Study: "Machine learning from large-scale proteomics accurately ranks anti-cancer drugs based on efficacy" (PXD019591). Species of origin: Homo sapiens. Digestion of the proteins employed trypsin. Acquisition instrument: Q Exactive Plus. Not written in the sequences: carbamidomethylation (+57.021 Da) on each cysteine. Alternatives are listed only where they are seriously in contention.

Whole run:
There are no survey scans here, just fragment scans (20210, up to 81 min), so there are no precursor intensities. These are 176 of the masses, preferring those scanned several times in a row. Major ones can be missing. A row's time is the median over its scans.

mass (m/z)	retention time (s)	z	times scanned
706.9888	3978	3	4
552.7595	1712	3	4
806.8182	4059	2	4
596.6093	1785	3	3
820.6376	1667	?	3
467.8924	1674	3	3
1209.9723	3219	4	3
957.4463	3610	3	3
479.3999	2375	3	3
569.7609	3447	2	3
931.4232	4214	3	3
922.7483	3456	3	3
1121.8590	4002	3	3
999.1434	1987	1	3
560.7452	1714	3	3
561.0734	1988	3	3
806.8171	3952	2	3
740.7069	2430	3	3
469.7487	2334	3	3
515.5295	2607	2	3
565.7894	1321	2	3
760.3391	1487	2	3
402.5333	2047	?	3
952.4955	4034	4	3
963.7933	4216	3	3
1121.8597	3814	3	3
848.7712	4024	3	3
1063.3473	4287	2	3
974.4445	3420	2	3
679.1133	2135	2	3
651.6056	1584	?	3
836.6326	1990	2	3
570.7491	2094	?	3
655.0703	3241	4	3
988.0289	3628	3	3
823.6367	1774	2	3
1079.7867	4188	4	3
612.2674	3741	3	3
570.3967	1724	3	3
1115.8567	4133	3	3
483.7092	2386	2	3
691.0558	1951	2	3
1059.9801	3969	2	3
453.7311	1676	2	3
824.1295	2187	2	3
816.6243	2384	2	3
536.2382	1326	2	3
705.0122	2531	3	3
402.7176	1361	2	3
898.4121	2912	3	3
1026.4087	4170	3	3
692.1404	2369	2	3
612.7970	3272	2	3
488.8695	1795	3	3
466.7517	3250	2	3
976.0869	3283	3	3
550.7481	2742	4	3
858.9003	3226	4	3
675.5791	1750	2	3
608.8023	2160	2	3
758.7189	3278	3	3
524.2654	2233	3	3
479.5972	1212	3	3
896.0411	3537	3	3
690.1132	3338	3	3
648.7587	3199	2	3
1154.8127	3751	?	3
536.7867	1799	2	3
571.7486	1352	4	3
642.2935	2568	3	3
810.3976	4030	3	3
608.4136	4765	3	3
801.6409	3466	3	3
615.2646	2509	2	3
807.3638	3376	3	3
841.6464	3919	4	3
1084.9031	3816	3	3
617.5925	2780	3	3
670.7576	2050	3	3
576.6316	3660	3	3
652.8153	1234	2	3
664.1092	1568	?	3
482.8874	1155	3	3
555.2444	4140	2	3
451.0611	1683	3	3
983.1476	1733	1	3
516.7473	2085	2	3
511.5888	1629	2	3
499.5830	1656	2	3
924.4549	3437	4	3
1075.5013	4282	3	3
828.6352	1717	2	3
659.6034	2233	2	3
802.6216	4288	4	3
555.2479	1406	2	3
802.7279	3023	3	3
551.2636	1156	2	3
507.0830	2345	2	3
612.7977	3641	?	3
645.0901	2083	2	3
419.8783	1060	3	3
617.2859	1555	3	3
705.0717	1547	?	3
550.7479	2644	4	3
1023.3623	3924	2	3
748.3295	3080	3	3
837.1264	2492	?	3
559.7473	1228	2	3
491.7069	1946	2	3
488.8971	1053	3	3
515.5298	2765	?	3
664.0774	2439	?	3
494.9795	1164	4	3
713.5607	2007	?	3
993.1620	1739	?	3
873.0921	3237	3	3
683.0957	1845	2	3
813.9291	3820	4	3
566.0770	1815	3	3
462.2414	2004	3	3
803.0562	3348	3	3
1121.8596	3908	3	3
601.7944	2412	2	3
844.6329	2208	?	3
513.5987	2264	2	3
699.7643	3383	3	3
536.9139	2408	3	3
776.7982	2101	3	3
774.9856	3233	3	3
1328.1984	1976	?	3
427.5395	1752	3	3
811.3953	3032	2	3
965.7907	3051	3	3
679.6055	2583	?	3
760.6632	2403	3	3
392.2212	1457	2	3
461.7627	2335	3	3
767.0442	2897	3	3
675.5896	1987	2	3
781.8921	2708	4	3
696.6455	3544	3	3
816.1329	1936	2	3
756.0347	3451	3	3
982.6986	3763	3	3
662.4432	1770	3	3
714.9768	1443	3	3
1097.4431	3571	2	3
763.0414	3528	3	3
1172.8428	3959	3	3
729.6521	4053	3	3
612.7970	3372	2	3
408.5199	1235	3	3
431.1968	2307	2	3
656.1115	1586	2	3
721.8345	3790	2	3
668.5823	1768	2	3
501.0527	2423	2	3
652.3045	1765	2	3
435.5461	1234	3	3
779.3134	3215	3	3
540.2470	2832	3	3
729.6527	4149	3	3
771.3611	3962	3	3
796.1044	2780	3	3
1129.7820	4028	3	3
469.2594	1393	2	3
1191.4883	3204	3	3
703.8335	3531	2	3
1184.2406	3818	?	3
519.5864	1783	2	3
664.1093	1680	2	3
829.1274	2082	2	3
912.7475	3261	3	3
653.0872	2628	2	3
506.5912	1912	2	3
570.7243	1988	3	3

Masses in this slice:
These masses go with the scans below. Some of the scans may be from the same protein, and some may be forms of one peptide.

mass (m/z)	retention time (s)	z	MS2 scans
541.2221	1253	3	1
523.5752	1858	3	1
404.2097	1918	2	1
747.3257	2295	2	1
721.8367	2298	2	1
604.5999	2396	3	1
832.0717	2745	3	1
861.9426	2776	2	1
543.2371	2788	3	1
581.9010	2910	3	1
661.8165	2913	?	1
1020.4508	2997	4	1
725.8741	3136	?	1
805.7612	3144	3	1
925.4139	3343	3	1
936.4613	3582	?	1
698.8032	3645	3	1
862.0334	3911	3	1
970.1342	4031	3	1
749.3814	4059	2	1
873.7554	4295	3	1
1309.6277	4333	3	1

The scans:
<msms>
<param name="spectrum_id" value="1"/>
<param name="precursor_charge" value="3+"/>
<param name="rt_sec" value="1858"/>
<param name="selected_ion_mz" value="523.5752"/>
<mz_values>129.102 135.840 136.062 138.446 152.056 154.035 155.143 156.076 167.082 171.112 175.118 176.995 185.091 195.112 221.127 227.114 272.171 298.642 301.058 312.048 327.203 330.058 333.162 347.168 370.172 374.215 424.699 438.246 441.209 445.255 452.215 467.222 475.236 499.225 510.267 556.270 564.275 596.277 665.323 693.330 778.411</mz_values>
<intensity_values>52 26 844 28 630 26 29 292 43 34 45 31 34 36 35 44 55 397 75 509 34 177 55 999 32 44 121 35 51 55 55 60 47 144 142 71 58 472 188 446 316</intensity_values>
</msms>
First choice: TPKDS[+79.9663]PGIPPSANAH
Assignment confidence: strong
Runners-up: T[+79.9663]PKDSPGIPPSANAH (very weak)
Same sequence; the site is what is uncertain.
Source protein: Ribosomal protein S6 kinase alpha-3 (RPS6KA3, P51812)
Identified fragments (top candidate): 156.076 is y1, 167.082 is int(PS-H2O), 171.112 is a2, 185.091 is int(PS), 195.112 is int(PP), 227.114 is y2, 298.642 is y6++, 327.203 is b3, 333.162 is b7-H3PO4++, 347.168 is y7++, 370.172 is int(PSAN), 441.209 is int(PSANA), 467.222 is int(PPSAN), 499.225 is y5, 596.277 is y6, 665.323 is b7-H3PO4, 693.330 is y7, 778.411 is b8-H3PO4

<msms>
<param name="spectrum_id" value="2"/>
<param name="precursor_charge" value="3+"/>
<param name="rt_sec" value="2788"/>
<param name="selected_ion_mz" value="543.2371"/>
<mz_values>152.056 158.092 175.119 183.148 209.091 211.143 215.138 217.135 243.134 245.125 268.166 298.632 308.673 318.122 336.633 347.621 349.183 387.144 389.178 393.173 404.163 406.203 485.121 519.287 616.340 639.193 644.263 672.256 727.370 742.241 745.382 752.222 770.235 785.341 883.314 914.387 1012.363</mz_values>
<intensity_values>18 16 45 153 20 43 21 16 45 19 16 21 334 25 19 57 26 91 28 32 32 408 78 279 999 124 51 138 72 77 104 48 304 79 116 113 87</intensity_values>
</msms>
First choice: unknown

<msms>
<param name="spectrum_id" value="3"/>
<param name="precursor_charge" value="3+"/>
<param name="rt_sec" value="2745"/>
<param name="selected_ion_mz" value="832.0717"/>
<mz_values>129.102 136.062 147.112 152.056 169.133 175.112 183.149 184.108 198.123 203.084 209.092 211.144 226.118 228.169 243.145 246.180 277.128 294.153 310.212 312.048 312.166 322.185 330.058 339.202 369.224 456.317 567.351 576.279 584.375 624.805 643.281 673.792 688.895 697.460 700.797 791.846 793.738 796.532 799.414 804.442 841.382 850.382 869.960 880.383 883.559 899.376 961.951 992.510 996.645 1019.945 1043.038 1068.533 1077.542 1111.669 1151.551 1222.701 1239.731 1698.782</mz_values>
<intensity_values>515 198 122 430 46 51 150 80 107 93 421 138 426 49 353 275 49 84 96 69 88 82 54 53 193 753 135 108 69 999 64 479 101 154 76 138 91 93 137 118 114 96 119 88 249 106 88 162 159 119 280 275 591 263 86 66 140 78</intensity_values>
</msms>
First choice: NKS[+79.9663]TSSAMSGSHQDLSVIQPIVK
Assignment confidence: strong
Runners-up: NKST[+79.9663]SSAMSGSHQDLSVIQPIVK (very weak)
Same sequence; the site is what is uncertain.
Source protein: Rab-3A-interacting protein (RAB3IP, Q96QF0)
Identified fragments (top candidate): 129.102 is y1-H2O, 147.112 is y1, 183.149 is int(PI-CO), 203.084 is int(AM), 211.144 is int(PI), 226.118 is b2-NH3, 228.169 is y2-H2O, 243.145 is b2, 246.180 is y2, 310.212 is int(PIV), 312.166 is b3-H3PO4, 339.202 is int(IQP), 456.317 is y4, 567.351 is y5-NH3, 584.375 is y5, 643.281 is b13-H3PO4++, 688.895 is y12++, 697.460 is y6, 700.797 is b14-H3PO4++, 796.532 is y7, 799.414 is precursor-H3PO4+++, 804.442 is y15++, 850.382 is b17-H3PO4++, 869.960 is y16++, 883.559 is y8, 899.376 is b17++, 992.510 is y19++, 996.645 is y9, 1019.945 is b19++, 1043.038 is y20++, 1077.542 is y21-H3PO4++, 1111.669 is y10, 1222.701 is y11-NH3, 1239.731 is y11

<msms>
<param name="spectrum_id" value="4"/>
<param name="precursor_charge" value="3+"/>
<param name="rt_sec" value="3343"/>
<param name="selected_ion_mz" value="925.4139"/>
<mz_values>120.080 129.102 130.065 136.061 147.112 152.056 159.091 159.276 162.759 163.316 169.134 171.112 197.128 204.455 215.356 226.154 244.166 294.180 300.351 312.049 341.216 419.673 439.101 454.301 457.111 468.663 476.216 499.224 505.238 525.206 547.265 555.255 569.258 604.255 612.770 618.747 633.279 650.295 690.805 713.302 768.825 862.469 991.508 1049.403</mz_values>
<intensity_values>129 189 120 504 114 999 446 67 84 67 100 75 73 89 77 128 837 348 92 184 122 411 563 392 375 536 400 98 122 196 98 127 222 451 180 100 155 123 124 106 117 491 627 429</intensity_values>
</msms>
First choice: TDRGS[+79.9663]HSDLWSSSSSLESSSFPLPK
Assignment confidence: very weak
Runners-up: TDRGSHS[+79.9663]DLWSSSSSLESSSFPLPK (very weak); T[+79.9663]DRGSHSDLWSSSSSLESSSFPLPK (very weak)
Same sequence; the site is what is uncertain.
Source protein: Protein KIBRA (WWC1, Q8IX03)
Identified fragments (top candidate): 120.080 is F immonium, 129.102 is y1-H2O, 147.112 is y1, 159.091 is W immonium, 226.154 is y2-H2O, 244.166 is y2, 419.673 is b8-H3PO4++, 454.301 is y4, 468.663 is b8++, 476.216 is b9-H3PO4++, 499.224 is b5-H3PO4, 525.206 is b9++, 569.258 is b10-H3PO4++, 612.770 is b11-H3PO4++, 862.469 is y8, 991.508 is y9, 1049.403 is b9

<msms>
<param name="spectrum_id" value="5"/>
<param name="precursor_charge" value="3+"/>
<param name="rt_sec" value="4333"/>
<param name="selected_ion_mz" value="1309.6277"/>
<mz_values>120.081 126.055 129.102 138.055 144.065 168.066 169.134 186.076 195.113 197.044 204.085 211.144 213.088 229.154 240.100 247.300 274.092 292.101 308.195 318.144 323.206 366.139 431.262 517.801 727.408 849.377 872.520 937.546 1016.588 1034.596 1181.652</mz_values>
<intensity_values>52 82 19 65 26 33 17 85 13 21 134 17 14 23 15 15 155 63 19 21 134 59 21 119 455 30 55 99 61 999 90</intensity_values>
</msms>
First choice: no reliable match

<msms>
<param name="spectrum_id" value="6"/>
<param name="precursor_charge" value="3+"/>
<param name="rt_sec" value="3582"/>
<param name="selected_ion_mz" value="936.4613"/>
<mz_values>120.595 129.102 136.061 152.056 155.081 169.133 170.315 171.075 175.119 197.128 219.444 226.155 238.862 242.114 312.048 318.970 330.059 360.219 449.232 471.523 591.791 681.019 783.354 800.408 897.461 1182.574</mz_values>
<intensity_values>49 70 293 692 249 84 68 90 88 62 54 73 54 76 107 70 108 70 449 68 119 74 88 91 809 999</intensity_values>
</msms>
First choice: AVQGGGAT[+79.9663]PVVGAVQGPVPGMPPMTQAPR
Assignment confidence: weak
Source protein: U1 small nuclear ribonucleoprotein A (SNRPA, P09012), if the peptide is right
Identified fragments: 155.081 is int(GP), 169.133 is int(PV-CO), 175.119 is y1, 197.128 is int(PV), 449.232 is y8++, 591.791 is y11++, 800.408 is y7, 897.461 is y8, 1182.574 is y11

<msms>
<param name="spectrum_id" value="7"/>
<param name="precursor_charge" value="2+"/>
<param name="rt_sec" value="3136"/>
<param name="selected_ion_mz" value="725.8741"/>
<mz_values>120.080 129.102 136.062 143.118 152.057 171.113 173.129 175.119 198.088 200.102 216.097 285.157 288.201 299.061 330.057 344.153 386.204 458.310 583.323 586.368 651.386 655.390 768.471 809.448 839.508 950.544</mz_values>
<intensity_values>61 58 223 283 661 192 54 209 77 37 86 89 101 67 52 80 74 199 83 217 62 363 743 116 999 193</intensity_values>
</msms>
First choice: AVNTQALS[+79.9663]GAGILR
Assignment confidence: very strong
Source protein: Sorting nexin-2 (SNX2, O60749)
Identified fragments: 143.118 is a2, 171.113 is b2, 175.119 is y1, 198.088 is int(NT-H2O), 200.102 is int(QA), 216.097 is int(NT), 285.157 is b3, 288.201 is y2, 386.204 is b4, 458.310 is y4, 586.368 is y6, 655.390 is y7-H3PO4, 768.471 is y8-H3PO4, 839.508 is y9-H3PO4

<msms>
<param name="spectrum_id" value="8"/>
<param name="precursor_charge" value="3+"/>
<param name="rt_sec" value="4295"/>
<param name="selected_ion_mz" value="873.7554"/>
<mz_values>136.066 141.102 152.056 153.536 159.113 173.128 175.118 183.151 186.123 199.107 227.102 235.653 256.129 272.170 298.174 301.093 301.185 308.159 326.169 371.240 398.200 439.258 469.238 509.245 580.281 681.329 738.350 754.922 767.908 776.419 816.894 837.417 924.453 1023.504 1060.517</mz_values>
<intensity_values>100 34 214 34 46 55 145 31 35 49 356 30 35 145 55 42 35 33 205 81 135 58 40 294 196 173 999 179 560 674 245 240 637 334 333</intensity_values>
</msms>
First choice: TLCGT[+79.9663]PTYLAPEVLVSVGTAGYNR
Assignment confidence: weak
Runners-up: T[+79.9663]LCGTPTYLAPEVLVSVGTAGYNR (very weak); TLCGTPT[+79.9663]YLAPEVLVSVGTAGYNR (very weak)
Same sequence; the site is what is uncertain.
Source protein: Serine/threonine-protein kinase Chk2 (CHEK2, O96017)
Identified fragments (top candidate): 175.118 is y1, 199.107 is int(PT), 227.102 is int(PE), 308.159 is int(PEV-H2O), 326.169 is int(PEV), 509.245 is y4, 580.281 is y5, 681.329 is y6, 738.350 is y7, 837.417 is y8, 924.453 is y9, 1060.517 is b10-H3PO4

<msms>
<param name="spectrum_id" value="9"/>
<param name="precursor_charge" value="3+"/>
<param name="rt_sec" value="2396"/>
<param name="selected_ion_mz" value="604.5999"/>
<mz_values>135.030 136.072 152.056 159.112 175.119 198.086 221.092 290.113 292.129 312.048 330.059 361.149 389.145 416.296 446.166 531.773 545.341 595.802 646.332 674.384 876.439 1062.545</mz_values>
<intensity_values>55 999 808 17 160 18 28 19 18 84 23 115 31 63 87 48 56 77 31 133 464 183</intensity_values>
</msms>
First choice: YS[+79.9663]GAYGASVSDEELKR
Assignment confidence: strong
Runners-up: YSGAY[+79.9663]GASVSDEELKR (very weak)
Same sequence; the site is what is uncertain.
Source protein: MICOS complex subunit MIC19 (CHCHD3, Q9NX63)
Identified fragments (top candidate): 175.119 is y1, 290.113 is b3-H3PO4, 292.129 is int(GAY), 361.149 is b4-H3PO4, 416.296 is y3, 531.773 is y9++, 545.341 is y4, 595.802 is y11++, 674.384 is y5, 876.439 is y7, 1062.545 is y9

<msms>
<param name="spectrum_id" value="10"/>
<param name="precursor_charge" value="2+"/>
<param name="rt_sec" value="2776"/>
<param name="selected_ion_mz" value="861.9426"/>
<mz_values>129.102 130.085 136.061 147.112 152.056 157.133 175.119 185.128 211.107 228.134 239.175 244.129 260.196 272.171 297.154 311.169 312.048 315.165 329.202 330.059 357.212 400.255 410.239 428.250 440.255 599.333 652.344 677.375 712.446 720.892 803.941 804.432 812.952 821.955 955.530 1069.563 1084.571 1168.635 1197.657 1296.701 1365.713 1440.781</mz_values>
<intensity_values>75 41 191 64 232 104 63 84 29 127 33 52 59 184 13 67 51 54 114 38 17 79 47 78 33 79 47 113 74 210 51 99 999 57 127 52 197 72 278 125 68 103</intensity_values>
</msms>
First choice: ALSGVLEQDRVQS[+79.9663]LK
Assignment confidence: very strong
Source protein: HBS1-like protein (HBS1L, Q9Y450)
Identified fragments: 129.102 is y1-H2O, 130.085 is y1-NH3, 147.112 is y1, 157.133 is a2, 185.128 is b2, 228.134 is int(VQ), 244.129 is int(SGV), 260.196 is y2, 311.169 is b4-H2O, 357.212 is int(LSGV), 400.255 is a5, 410.239 is b5-H2O, 428.250 is b5, 599.333 is y10-H3PO4++, 677.375 is y12-H3PO4++, 712.446 is y6-H3PO4, 720.892 is y13-H3PO4++, 812.952 is precursor-H3PO4++, 955.530 is y8-H3PO4, 1069.563 is b10, 1084.571 is y9-H3PO4, 1168.635 is b11, 1197.657 is y10-H3PO4, 1296.701 is b12, 1365.713 is b13-H3PO4, 1440.781 is y13-H3PO4

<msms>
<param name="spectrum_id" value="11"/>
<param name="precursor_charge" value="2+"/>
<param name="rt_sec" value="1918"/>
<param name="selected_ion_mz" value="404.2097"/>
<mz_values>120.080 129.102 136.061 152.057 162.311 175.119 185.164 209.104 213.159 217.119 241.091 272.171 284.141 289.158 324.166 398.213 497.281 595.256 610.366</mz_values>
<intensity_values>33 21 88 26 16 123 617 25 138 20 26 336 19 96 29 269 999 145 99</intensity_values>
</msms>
First choice: VIVGS[+79.9663]PR
Assignment confidence: weak
Runners-up: VLVGS[+79.9663]PR (weak)
The sequence fits with Ile and with Leu.
Source protein: Galactokinase (GALK1, P51570) (or a close relative)
Identified fragments (top candidate): 175.119 is y1, 185.164 is a2, 213.159 is b2, 272.171 is y2, 398.213 is y4-H3PO4, 497.281 is y5-H3PO4, 595.256 is y5, 610.366 is y6-H3PO4

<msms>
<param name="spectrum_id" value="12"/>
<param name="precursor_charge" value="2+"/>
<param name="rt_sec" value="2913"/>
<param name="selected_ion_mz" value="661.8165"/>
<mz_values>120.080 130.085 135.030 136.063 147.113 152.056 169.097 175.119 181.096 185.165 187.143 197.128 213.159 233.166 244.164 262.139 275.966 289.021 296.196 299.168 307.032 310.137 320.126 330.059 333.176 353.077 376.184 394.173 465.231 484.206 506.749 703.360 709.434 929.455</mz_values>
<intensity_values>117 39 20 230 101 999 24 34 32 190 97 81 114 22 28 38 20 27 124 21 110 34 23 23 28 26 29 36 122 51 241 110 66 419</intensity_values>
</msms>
First choice: VLT[+79.9663]PEEQLADK
Assignment confidence: very strong
Source protein: Eukaryotic translation initiation factor 3 subunit J (EIF3J, O75822)
Identified fragments: 130.085 is y1-NH3, 147.113 is y1, 185.165 is a2, 213.159 is b2, 262.139 is y2, 296.196 is b3-H3PO4, 333.176 is y3, 394.173 is b3, 465.231 is y8++, 484.206 is int(PEEQ), 506.749 is y9-H3PO4++, 703.360 is y6, 929.455 is y8

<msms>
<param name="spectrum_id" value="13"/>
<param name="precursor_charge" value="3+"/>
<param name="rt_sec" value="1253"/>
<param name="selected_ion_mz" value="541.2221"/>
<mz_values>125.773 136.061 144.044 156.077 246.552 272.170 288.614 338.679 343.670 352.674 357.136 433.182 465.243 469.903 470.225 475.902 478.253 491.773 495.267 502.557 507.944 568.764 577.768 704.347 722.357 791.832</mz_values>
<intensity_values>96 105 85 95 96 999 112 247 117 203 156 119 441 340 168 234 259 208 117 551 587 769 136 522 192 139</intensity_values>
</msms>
First choice: SPRPGSS[+79.9663]APEHS[+79.9663]PR
Assignment confidence: very weak
Runners-up: SPRPGS[+79.9663]SAPEHS[+79.9663]PR (very weak); S[+79.9663]PRPGSSAPEHS[+79.9663]PR (very weak)
Same sequence; the site is what is uncertain.
Source protein: Serine/threonine-protein kinase ULK1 (ULK1, O75385)
Identified fragments (top candidate): 272.170 is y2, 288.614 is y4++, 352.674 is y6-H3PO4++, 478.253 is y4-H3PO4, 495.267 is b5, 704.347 is y6-H3PO4, 722.357 is b8-H3PO4

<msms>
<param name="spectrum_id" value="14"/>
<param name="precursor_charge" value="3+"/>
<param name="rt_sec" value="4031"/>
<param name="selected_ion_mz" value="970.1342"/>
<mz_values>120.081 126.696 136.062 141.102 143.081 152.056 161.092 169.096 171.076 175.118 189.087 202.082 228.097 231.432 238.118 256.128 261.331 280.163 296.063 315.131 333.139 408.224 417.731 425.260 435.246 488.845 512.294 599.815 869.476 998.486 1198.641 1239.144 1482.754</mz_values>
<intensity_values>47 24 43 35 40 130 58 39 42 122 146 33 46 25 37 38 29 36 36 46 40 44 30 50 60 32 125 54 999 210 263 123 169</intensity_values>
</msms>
First choice: STGSPASLASNLEISQS[+79.9663]PTMPFLSLHR
Assignment confidence: moderate
Runners-up: STGSPASLASNLEIS[+79.9663]QSPTMPFLSLHR (very weak)
Same sequence; the site is what is uncertain.
Source protein: TIR domain-containing adapter molecule 1 (TICAM1, Q8IUC6), if the peptide is right
Identified fragments (top candidate): 120.081 is F immonium, 161.092 is a2, 171.076 is b2-H2O, 175.118 is y1, 189.087 is b2, 228.097 is b3-H2O, 238.118 is int(SPA-H2O), 256.128 is int(SPA), 315.131 is b4-H2O, 333.139 is b4, 425.260 is y3, 435.246 is y7++, 512.294 is y4, 599.815 is y10++, 1198.641 is y10, 1482.754 is y13-H3PO4

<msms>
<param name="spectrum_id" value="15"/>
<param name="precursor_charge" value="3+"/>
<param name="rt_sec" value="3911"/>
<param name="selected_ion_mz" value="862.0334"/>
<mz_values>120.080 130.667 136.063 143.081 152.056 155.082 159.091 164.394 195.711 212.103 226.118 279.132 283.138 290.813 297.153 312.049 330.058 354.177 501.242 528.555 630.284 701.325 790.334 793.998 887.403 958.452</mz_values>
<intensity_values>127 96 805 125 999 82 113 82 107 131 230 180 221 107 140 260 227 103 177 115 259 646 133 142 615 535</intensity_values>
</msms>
First choice: AASAAPQASS[+79.9663]PPDYTMAWAEYYR
Assignment confidence: very weak
Runners-up: AASAAPQASSPPDY[+79.9663]TMAWAEYYR (very weak); AASAAPQASSPPDYT[+79.9663]MAWAEYYR (very weak); AAS[+79.9663]AAPQASSPPDYTMAWAEYYR (very weak)
Same sequence; the site is what is uncertain.
Source protein: Far upstream element-binding protein 3 (FUBP3, Q96I24), if the peptide is right
Identified fragments (top candidate): 143.081 is b2, 159.091 is W immonium, 212.103 is b3-H2O, 226.118 is int(PQ), 283.138 is b4-H2O, 297.153 is int(APQ), 354.177 is b5-H2O, 501.242 is y3, 630.284 is y4, 701.325 is y5, 887.403 is y6, 958.452 is y7

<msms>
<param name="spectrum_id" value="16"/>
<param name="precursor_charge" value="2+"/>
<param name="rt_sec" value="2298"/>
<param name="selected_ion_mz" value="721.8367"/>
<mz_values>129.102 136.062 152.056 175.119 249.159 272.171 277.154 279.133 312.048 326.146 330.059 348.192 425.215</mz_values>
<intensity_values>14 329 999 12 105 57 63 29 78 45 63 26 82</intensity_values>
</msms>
First choice: YIASVQGSTPS[+79.9663]PR
Assignment confidence: weak
Runners-up: YIASVQGST[+79.9663]PSPR (very weak); YIASVQGS[+79.9663]TPSPR (very weak); YIAS[+79.9663]VQGSTPSPR (very weak)
Same sequence; the site is what is uncertain.
Source protein: E3 SUMO-protein ligase RanBP2 (RANBP2, P49792)
Identified fragments (top candidate): 175.119 is y1, 249.159 is a2, 272.171 is y2, 277.154 is b2, 348.192 is b3

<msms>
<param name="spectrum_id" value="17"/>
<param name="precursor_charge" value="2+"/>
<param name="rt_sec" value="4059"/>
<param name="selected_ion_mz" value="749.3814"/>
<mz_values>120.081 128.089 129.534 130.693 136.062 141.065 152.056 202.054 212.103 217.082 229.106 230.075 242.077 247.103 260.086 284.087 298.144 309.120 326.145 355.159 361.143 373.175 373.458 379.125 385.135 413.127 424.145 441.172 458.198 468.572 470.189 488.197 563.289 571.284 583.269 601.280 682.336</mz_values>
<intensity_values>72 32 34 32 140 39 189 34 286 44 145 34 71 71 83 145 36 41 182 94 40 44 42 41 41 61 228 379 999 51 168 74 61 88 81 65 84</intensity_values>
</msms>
First choice: DGSIDLVINLPNNN
Assignment confidence: very strong
Source protein: Carbamoyl-phosphate synthase [ammonia], mitochondrial (CPS1, P31327)
Identified fragments: 212.103 is int(PN), 230.075 is y2-NH3, 242.077 is b3-H2O, 247.103 is y2, 260.086 is b3, 326.145 is int(PNN), 355.159 is b4-H2O, 361.143 is y3, 441.172 is y4-NH3, 458.198 is y4, 470.189 is b5-H2O, 488.197 is b5, 571.284 is y5, 583.269 is b6-H2O, 601.280 is b6, 682.336 is b7-H2O

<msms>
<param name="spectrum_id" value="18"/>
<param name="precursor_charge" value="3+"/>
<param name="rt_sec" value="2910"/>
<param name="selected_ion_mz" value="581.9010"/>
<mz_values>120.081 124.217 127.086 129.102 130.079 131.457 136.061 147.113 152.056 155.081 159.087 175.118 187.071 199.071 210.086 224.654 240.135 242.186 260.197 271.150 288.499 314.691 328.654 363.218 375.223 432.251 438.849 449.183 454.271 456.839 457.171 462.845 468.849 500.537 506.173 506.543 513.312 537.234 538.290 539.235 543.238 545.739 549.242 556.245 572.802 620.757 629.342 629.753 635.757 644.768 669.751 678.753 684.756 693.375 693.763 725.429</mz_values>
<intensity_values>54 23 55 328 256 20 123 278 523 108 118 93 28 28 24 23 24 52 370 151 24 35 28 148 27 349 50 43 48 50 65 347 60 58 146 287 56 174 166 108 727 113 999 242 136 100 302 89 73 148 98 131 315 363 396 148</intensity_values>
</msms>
First choice: unknown

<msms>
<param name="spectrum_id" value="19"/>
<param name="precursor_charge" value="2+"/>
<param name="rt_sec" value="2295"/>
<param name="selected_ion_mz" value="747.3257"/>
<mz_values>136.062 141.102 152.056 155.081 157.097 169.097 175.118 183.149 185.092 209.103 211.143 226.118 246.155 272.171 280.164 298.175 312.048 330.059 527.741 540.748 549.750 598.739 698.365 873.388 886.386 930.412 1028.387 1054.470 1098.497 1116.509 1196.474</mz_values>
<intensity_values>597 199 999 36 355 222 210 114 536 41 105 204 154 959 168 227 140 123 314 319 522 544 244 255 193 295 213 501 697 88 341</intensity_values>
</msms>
First choice: SPLPAGPSSCTS[+79.9663]PR
Assignment confidence: moderate
Runners-up: SPLPAGPS[+79.9663]SCTSPR (very weak); SPLPAGPSS[+79.9663]CTSPR (very weak)
Same sequence; the site is what is uncertain.
Source protein: Isoform 2 of Synaptopodin (SYNPO, Q8N3V7-2)
Identified fragments (top candidate): 141.102 is int(PA-CO), 155.081 is int(GP), 157.097 is a2, 169.097 is int(PA), 175.118 is y1, 183.149 is int(PL-CO), 185.092 is b2, 211.143 is int(PL), 226.118 is int(PAG), 272.171 is y2, 280.164 is b3-H2O, 298.175 is b3, 549.750 is y11-H3PO4++, 598.739 is y11++, 873.388 is y8-H3PO4, 930.412 is y9-H3PO4, 1028.387 is y9, 1098.497 is y11-H3PO4, 1196.474 is y11

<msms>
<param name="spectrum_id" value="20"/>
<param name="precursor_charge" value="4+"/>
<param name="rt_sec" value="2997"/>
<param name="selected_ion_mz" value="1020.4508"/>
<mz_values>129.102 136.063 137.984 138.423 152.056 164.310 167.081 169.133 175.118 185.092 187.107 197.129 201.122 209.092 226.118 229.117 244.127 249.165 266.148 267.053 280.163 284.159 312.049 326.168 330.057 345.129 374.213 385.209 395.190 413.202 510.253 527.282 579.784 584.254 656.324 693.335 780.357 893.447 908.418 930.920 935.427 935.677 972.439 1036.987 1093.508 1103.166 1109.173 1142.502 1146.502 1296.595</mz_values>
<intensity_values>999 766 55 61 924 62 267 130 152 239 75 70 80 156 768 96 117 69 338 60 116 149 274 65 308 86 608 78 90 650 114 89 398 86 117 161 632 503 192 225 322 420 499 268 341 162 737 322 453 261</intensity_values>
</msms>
First choice: DKPSVEPVEEYDYEDLKESSNS[+79.9663]VSNHQLSGFDQAR
Assignment confidence: very weak
Runners-up: DKPSVEPVEEYDYEDLKESSNSVS[+79.9663]NHQLSGFDQAR (very weak); DKPSVEPVEEYDYEDLKESS[+79.9663]NSVSNHQLSGFDQAR (very weak); DKPSVEPVEEYDYEDLKES[+79.9663]SNSVSNHQLSGFDQAR (very weak)
Same sequence; the site is what is uncertain.
Source protein: HBS1-like protein (HBS1L, Q9Y450)
Identified fragments (top candidate): 175.118 is y1, 226.118 is b2-H2O, 244.127 is b2, 266.148 is int(PSV-H2O), 284.159 is int(PSV), 326.168 is int(VEP), 374.213 is y3, 413.202 is int(PSVE), 510.253 is b5-NH3, 527.282 is b5, 579.784 is y10++, 656.324 is b6, 693.335 is y6, 780.357 is y7, 893.447 is y8, 908.418 is y17-H3PO4++, 1036.987 is y19-H3PO4++, 1093.508 is b10-NH3, 1142.502 is y20++

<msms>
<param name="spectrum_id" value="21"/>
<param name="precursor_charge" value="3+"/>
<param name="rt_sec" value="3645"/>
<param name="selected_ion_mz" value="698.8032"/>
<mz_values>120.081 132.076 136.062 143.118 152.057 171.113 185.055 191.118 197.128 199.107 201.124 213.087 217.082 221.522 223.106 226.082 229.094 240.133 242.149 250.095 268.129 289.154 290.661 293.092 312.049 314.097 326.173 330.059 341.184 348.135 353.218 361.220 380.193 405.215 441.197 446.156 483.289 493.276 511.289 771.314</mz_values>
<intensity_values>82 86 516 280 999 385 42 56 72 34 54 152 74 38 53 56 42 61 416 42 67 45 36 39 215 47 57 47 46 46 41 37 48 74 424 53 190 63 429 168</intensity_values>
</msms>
First choice: not identified

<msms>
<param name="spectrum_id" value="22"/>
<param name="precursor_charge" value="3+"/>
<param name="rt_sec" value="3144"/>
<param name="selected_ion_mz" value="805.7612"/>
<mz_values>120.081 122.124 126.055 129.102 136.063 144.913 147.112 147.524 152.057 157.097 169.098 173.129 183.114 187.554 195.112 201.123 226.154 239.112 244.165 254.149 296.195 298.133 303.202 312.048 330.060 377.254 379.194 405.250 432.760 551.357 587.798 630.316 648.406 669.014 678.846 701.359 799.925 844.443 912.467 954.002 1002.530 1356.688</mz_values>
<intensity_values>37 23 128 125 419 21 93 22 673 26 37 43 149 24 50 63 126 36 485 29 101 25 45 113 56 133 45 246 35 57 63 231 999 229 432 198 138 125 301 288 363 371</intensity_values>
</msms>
First choice: VTIPPPSSSVAISNHVT[+79.9663]PPPIPK
Assignment confidence: moderate
Runners-up: VTIPPPSSSVAIS[+79.9663]NHVTPPPIPK (very weak)
Same sequence; the site is what is uncertain.
Source protein: Adaptin ear-binding coat-associated protein 1 (NECAP1, Q8NC96)
Identified fragments (top candidate): 129.102 is y1-H2O, 147.112 is y1, 173.129 is a2, 183.114 is b2-H2O, 201.123 is b2, 226.154 is y2-H2O, 244.165 is y2, 296.195 is b3-H2O, 379.194 is int(PPPS), 405.250 is int(IPPP), 551.357 is y5, 648.406 is y6, 701.359 is y20+++

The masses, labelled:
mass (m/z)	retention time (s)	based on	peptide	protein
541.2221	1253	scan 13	SPRPGSS[+79.9663]APEHS[+79.9663]PR (site uncertain)	ULK1
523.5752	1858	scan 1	TPKDS[+79.9663]PGIPPSANAH (site uncertain)	RPS6KA3
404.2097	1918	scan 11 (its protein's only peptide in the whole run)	VIVGS[+79.9663]PR (I or L uncertain)	GALK1 (or a close relative) (rests on one peptide)
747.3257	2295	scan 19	SPLPAGPSSCTS[+79.9663]PR (site uncertain)	SYNPO
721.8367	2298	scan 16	YIASVQGSTPS[+79.9663]PR (site uncertain)	RANBP2
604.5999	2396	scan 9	YS[+79.9663]GAYGASVSDEELKR (site uncertain)	CHCHD3
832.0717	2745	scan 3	NKS[+79.9663]TSSAMSGSHQDLSVIQPIVK (site uncertain)	RAB3IP
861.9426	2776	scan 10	ALSGVLEQDRVQS[+79.9663]LK	HBS1L
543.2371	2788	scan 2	unlabelled	-
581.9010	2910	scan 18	unlabelled	-
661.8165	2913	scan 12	VLT[+79.9663]PEEQLADK	EIF3J
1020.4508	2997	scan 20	DKPSVEPVEEYDYEDLKESSNS[+79.9663]VSNHQLSGFDQAR (site uncertain)	HBS1L
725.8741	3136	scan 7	AVNTQALS[+79.9663]GAGILR	SNX2
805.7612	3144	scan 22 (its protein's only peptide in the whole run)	VTIPPPSSSVAISNHVT[+79.9663]PPPIPK (site uncertain)	NECAP1 (rests on one peptide)
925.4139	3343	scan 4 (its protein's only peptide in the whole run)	TDRGS[+79.9663]HSDLWSSSSSLESSSFPLPK (site uncertain)	WWC1 (rests on one peptide)
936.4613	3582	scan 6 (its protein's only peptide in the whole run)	AVQGGGAT[+79.9663]PVVGAVQGPVPGMPPMTQAPR (uncertain)	SNRPA, if the peptide is right (rests on one peptide)
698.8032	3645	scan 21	unlabelled	-
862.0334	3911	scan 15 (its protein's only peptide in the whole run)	AASAAPQASS[+79.9663]PPDYTMAWAEYYR (only a guess)	FUBP3, if the peptide is right (rests on one peptide)
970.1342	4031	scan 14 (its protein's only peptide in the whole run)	STGSPASLASNLEISQS[+79.9663]PTMPFLSLHR (uncertain)	TICAM1, if the peptide is right (rests on one peptide)
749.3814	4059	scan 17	DGSIDLVINLPNNN	CPS1
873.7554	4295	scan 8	TLCGT[+79.9663]PTYLAPEVLVSVGTAGYNR (site uncertain)	CHEK2
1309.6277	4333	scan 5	unlabelled	-

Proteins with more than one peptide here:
- Scans 10 and 20: 2 peptides of HBS1-like protein (HBS1L, Q9Y450). These scans cover residues 46-80 and 115-129 of its 684 residues.